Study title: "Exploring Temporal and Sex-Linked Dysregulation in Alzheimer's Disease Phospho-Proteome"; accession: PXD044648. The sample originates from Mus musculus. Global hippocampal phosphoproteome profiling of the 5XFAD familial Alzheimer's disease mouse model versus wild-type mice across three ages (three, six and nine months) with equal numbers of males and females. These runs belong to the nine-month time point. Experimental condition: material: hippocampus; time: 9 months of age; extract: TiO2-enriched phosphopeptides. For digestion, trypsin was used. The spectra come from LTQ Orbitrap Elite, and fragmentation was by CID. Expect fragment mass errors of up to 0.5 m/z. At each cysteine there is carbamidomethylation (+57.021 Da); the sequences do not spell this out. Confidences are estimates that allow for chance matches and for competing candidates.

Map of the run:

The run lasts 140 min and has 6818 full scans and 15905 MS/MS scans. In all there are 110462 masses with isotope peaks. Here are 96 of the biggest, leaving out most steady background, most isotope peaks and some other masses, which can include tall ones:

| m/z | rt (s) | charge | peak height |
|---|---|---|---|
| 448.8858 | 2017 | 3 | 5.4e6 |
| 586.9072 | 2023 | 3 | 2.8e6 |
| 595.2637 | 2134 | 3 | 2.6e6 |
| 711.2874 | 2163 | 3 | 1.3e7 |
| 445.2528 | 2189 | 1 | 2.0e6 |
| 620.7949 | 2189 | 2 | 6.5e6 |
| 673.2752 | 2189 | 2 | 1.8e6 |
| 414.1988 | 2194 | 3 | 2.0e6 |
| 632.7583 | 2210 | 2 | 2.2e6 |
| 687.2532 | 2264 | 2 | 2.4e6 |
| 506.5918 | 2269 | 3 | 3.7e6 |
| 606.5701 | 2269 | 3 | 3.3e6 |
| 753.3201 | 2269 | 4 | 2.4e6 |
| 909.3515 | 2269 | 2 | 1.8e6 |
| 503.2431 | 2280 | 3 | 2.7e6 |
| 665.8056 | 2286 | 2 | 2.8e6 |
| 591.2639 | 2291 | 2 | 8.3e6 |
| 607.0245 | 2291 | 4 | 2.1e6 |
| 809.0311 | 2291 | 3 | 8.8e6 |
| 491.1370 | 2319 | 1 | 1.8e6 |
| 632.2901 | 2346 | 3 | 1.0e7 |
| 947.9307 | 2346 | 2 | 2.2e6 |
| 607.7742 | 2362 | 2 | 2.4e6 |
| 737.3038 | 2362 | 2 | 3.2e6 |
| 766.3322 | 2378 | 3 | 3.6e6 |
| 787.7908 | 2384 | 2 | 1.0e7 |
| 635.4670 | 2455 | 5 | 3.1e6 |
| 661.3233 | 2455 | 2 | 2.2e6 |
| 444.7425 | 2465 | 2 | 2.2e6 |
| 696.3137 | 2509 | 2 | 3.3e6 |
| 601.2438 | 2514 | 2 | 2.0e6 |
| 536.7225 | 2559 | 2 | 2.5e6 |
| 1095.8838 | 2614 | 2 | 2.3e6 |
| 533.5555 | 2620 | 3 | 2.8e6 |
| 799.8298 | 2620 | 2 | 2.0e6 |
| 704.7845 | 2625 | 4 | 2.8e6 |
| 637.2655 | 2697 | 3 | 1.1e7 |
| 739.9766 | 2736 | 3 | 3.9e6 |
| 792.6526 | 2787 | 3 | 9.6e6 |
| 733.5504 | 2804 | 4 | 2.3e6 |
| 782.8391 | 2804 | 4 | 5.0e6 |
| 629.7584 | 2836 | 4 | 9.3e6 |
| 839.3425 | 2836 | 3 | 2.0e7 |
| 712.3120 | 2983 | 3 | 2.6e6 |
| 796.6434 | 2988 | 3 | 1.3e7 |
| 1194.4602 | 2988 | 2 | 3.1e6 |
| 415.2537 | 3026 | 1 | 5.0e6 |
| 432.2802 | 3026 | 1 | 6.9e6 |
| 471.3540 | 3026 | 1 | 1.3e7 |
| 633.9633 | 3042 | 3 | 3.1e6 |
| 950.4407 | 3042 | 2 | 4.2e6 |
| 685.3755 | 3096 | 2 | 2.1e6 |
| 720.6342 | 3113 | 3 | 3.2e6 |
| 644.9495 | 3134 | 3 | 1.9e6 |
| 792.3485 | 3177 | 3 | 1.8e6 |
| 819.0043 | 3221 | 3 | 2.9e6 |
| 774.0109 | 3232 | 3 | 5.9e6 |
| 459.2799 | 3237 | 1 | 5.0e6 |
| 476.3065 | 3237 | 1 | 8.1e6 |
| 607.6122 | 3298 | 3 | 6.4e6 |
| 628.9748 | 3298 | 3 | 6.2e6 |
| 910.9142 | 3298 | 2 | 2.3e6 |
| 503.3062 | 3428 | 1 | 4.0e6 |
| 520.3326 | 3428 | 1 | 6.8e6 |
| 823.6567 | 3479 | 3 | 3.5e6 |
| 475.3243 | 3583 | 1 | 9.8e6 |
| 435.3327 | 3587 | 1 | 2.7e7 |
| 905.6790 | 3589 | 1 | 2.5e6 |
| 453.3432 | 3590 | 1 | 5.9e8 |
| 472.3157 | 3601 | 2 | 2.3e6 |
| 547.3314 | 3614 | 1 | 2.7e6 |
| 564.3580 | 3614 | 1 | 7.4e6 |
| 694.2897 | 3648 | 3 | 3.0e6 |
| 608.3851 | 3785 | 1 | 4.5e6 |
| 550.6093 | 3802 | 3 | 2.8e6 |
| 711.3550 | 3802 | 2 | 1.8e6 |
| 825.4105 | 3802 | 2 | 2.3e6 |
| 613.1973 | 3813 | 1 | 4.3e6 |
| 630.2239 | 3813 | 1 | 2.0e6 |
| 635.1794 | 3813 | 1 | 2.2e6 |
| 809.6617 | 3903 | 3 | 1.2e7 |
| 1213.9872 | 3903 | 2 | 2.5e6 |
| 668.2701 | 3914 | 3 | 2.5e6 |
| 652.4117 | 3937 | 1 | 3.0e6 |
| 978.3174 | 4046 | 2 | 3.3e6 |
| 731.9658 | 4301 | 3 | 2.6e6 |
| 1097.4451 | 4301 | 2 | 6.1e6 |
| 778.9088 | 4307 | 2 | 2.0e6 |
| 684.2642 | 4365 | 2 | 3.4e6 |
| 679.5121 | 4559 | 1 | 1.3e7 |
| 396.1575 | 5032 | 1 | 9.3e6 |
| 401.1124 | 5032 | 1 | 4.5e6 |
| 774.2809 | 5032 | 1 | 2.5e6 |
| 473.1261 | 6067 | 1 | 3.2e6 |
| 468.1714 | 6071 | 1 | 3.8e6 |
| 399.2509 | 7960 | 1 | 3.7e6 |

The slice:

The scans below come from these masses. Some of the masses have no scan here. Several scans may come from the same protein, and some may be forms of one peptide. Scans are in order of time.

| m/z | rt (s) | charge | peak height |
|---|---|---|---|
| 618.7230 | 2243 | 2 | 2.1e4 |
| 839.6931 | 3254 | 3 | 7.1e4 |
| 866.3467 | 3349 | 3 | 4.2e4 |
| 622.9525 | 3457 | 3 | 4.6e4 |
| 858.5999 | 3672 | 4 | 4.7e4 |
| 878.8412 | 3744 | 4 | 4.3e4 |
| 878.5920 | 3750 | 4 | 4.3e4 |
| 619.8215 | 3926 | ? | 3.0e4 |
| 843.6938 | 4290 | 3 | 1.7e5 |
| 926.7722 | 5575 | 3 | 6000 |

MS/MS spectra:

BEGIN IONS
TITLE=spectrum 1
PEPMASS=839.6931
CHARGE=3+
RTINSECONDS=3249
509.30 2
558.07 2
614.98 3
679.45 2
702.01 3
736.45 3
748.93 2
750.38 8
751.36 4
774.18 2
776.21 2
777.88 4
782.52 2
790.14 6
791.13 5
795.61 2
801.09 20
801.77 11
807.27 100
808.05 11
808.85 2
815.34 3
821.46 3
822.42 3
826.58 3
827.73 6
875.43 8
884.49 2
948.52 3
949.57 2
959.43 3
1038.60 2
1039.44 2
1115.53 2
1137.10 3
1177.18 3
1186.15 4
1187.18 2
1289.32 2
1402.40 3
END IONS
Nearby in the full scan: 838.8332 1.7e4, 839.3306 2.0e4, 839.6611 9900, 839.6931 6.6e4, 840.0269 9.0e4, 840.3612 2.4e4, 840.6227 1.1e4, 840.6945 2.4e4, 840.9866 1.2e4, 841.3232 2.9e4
Assigned peaks: 750.38 is y(7)+ | 948.52 is y(9)+ +PT | 1115.53 is y(10)+ +S[Phospho] | 801.09 is y(14)++ | 1289.32 is b(11)+ | 1402.40 is b(12)+ +I | 702.01 is b(12)++ | 1186.15 is b(21)++ | 736.45 is b(13)-H3PO4++ | 875.43 is b(15)-H2O++ | 1137.10 is b(21)-H3PO4++ | 807.27 is p-H3PO4+++ | 751.36 is y(7)+ 13C | 949.57 is y(9)+ 13C
Assignment: SNSQCDSHDEEIS[Phospho]PTPPNPVVK
Confidence in the match: very likely, 90%
Protein: cAMP-dependent protein kinase type I-beta regulatory subunit (Prkar1b, P12849)

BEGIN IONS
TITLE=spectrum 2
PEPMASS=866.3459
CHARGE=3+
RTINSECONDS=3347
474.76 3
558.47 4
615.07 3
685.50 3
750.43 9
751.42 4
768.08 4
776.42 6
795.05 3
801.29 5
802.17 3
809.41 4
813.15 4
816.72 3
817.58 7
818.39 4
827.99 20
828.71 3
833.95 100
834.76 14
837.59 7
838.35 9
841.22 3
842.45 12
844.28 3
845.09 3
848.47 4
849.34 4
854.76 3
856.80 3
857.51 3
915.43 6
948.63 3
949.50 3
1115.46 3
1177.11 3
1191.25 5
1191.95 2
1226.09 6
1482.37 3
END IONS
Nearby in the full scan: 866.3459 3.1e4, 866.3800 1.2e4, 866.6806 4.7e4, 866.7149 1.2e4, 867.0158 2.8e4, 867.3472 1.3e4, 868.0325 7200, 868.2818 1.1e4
Assigned peaks: 750.43 is y(7)+ | 948.63 is y(9)+ +PT | 474.76 is y(9)++ | 1115.46 is y(10)+ +S[Phospho] | 558.47 is y(10)++ | 801.29 is y(14)++ | 1482.37 is b(12)+ | 1226.09 is b(21)++ | 841.22 is b(7)-H2O+ | 842.45 is b(7)-NH3+ | 776.42 is b(13)-H3PO4++ | 1177.11 is b(21)-H3PO4++ | 833.95 is p-H3PO4+++ | 751.42 is y(7)+ 13C
Assignment: S[Phospho]NSQCDSHDEEIS[Phospho]PTPPNPVVK
Confidence in the match: toss-up, 40%
Competing matches: SNS[Phospho]QCDSHDEEIS[Phospho]PTPPNPVVK (long shot, 35%); SNSQCDS[Phospho]HDEEIS[Phospho]PTPPNPVVK (long shot, 10%)
Too few site-determining ions to place the modification firmly.
Protein: cAMP-dependent protein kinase type I-beta regulatory subunit (Prkar1b, P12849)

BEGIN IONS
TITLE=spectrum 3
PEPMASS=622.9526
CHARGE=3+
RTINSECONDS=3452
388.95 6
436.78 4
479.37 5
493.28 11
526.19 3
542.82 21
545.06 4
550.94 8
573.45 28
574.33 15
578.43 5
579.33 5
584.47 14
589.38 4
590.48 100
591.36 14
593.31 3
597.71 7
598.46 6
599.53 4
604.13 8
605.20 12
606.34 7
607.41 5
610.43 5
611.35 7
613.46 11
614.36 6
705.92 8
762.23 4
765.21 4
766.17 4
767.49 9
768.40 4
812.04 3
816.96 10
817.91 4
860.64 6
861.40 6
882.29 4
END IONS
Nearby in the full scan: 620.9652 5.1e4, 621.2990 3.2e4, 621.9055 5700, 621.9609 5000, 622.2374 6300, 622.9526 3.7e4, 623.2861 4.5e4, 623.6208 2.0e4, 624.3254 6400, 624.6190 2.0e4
Assigned peaks: 526.19 is y(4)+ | 882.29 is y(7)+ +VQE | 767.49 is y(12)++ | 816.96 is y(13)++ +V | 436.78 is b(7)++ | 493.28 is b(8)++ +L | 542.82 is b(9)++ +V | 705.92 is b(12)-H3PO4++ | 590.48 is p-H3PO4+++
Assignment: FSVTHHYLVQES[Phospho]PDK
Confidence in the match: near certain, 99%
Protein: Rab3 GTPase-activating protein catalytic subunit (Rab3gap1, Q80UJ7)

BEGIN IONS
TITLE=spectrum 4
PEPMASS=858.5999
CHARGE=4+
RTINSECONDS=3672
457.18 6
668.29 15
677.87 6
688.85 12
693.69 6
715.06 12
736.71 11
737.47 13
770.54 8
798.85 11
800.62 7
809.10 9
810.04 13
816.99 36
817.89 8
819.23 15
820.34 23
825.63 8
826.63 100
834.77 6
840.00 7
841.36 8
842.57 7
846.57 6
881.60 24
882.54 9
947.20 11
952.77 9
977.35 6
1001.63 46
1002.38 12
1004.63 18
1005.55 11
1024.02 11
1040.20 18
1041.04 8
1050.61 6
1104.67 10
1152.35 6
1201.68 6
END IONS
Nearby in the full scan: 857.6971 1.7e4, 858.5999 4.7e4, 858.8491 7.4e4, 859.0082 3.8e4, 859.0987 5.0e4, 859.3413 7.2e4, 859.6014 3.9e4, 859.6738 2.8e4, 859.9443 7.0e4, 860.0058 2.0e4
Assigned peaks: 977.35 is y(9)+ | 816.99 is y(14)++ | 881.60 is y(15)++ +E | 947.20 is y(16)++ +M | 1004.63 is y(17)++ +D | 1040.20 is y(18)++ +A | 693.69 is y(18)+++ | 1104.67 is y(19)++ +E | 770.54 is b(14)++ | 736.71 is y(19)+++ or y(13)++ | 826.63 is y(22)-H3PO4+++ or b(15)-H2O++
Assignment: VPTEEEDGS[Phospho]SLEADMECPNQRPTESSDVDK
Confidence in the match: toss-up, 40%
Competing matches: VPTEEEDGSS[Phospho]LEADMECPNQRPTESSDVDK (long shot, 35%); VPT[Phospho]EEEDGSSLEADMECPNQRPTESSDVDK (long shot, 10%)
Too few site-determining ions to place the modification firmly.
Protein: Heat shock protein 105 kDa (Hsph1, Q61699)

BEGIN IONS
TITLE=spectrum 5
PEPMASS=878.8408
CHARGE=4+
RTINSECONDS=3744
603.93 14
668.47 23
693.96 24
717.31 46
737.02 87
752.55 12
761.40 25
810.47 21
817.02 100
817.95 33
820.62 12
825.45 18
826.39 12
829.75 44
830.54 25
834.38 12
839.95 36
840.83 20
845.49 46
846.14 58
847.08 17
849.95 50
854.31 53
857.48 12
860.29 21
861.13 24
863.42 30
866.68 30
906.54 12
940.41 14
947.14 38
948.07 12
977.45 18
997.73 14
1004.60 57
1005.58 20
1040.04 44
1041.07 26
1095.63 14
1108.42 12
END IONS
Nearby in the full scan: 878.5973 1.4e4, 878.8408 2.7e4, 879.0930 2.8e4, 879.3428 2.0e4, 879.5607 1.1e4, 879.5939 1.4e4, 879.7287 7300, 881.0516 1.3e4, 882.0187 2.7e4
Assigned peaks: 977.45 is y(9)+ | 817.02 is y(14)++ | 947.14 is y(16)++ +ME | 1004.60 is y(17)++ +D | 1040.04 is y(18)++ +A | 693.96 is y(18)+++ | 857.48 is b(8)+ | 940.41 is b(16)++ | 863.42 is y(8)-NH3+ | 737.02 is y(19)+++ or y(13)++ | 761.40 is y(7)-H2O+ or b(14)-H3PO4++ | 854.31 is p-H3PO4++++
Assignment: VPTEEEDGS[Phospho]S[Phospho]LEADMECPNQRPTESSDVDK as its M+1 isotope
Confidence in the match: toss-up, 55%
Competing matches: VPT[Phospho]EEEDGSS[Phospho]LEADMECPNQRPTESSDVDK as its M+1 isotope (long shot, 20%); VPT[Phospho]EEEDGS[Phospho]SLEADMECPNQRPTESSDVDK as its M+1 isotope (long shot, 15%)
Too few site-determining ions to place the modification firmly.
Protein: Heat shock protein 105 kDa (Hsph1, Q61699)

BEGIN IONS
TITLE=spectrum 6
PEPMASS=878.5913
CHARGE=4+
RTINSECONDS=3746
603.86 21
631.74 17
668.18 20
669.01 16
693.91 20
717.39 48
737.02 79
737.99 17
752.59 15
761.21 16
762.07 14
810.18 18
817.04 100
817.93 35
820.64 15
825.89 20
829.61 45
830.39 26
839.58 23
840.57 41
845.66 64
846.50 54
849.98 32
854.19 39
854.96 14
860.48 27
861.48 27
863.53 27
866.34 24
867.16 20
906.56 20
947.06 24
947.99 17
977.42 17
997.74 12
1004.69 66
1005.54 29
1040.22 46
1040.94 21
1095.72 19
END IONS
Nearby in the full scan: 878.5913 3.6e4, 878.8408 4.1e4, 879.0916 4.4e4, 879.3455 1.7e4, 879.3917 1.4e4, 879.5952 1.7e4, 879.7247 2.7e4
Assigned peaks: 977.42 is y(9)+ | 817.04 is y(14)++ | 947.06 is y(16)++ +ME | 1004.69 is y(17)++ +D | 1040.22 is y(18)++ +A | 693.91 is y(18)+++ | 737.02 is y(19)+++ or y(13)++ | 854.19 is p-H3PO4++++
Assignment: VPTEEEDGS[Phospho]S[Phospho]LEADMECPNQRPTESSDVDK
Confidence in the match: toss-up, 45%
Competing matches: VPT[Phospho]EEEDGSS[Phospho]LEADMECPNQRPTESSDVDK (long shot, 25%); VPT[Phospho]EEEDGS[Phospho]SLEADMECPNQRPTESSDVDK (long shot, 20%)
Too few site-determining ions to place the modification firmly.
Protein: Heat shock protein 105 kDa (Hsph1, Q61699)

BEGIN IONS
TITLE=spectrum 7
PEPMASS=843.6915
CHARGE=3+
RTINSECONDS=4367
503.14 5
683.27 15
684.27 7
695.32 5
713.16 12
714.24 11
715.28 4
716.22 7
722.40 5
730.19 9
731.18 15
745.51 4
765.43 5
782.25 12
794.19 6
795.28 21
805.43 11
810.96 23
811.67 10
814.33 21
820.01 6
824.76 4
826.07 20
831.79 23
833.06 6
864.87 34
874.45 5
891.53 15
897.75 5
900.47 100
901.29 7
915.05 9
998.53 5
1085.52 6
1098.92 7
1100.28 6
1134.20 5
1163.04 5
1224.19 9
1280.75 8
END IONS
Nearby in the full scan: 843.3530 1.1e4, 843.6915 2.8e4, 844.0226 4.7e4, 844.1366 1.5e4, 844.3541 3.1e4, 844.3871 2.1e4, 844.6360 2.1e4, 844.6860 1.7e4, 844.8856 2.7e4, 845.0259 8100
Assigned peaks: 683.27 is y(6)+ | 900.47 is y(17)++ | 503.14 is b(5)+ | 730.19 is b(7)+ +NL | 695.32 is b(14)++ | 891.53 is y(17)-H2O++ | 713.16 is b(7)-NH3+ | 915.05 is b(18)-H2O++ | 810.96 is p-H3PO4+++ | 684.27 is y(6)+ 13C
Assignment: ENGSDNLPPS[Phospho]PGSGDQTLPDHAPF
Confidence in the match: likely, 80%
Competing matches: ENGSDNLPPSPGS[Phospho]GDQTLPDHAPF (long shot, 10%)
Too few site-determining ions to place the modification firmly.
Protein: Tumor protein D54 (Tpd52l2, Q9CYZ2)

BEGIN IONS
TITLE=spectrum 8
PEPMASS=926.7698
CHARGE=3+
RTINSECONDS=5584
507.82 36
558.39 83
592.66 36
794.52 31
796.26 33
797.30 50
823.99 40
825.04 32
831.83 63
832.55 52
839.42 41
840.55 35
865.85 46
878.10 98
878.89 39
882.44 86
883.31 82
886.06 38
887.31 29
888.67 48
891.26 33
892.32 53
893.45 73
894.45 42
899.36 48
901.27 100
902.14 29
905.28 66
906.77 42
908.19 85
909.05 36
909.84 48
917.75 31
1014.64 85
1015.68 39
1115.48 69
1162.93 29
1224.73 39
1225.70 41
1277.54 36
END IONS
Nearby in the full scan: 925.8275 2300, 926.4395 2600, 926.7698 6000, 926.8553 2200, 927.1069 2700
Assigned peaks: 1014.64 is y(10)+ | 1115.48 is y(11)+ +T | 891.26 is y(17)++ | 1224.73 is y(22)++ | 831.83 is b(14)++ | 882.44 is b(15)++ +T | 899.36 is b(8)-H3PO4+ | 1015.68 is y(10)+ 13C
Assignment: SLEPCDNT[Phospho]PIIDNITPVVDGISAEK as its M+1 isotope
Confidence in the match: long shot, 30%
Competing matches: S[Phospho]LEPCDNTPIIDNITPVVDGISAEK as its M+1 isotope (long shot, 25%)
Too few site-determining ions to place the modification firmly.
Protein: Kinesin heavy chain isoform 5C (Kif5c, P28738), if the peptide is right

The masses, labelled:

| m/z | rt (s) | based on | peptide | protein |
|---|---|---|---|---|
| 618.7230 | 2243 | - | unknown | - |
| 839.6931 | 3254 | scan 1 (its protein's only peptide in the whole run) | SNSQCDSHDEEIS[Phospho]PTPPNPVVK | Prkar1b (rests on one peptide) |
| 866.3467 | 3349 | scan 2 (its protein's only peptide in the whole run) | S[Phospho]NSQCDSHDEEIS[Phospho]PTPPNPVVK (site uncertain) | Prkar1b (rests on one peptide) |
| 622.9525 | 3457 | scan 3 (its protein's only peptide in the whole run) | FSVTHHYLVQES[Phospho]PDK | Rab3gap1 (rests on one peptide) |
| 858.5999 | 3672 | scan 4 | VPTEEEDGS[Phospho]SLEADMECPNQRPTESSDVDK (site uncertain) | Hsph1 |
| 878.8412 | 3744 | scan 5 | VPTEEEDGS[Phospho]S[Phospho]LEADMECPNQRPTESSDVDK as its M+1 isotope (site uncertain) | Hsph1 |
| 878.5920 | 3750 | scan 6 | VPTEEEDGS[Phospho]S[Phospho]LEADMECPNQRPTESSDVDK (site uncertain) | Hsph1 |
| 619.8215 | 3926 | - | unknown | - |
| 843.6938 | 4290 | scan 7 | ENGSDNLPPS[Phospho]PGSGDQTLPDHAPF (site uncertain) | Tpd52l2 |
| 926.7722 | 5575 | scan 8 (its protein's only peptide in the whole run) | SLEPCDNT[Phospho]PIIDNITPVVDGISAEK as its M+1 isotope (only a guess) | Kif5c, if the peptide is right (rests on one peptide) |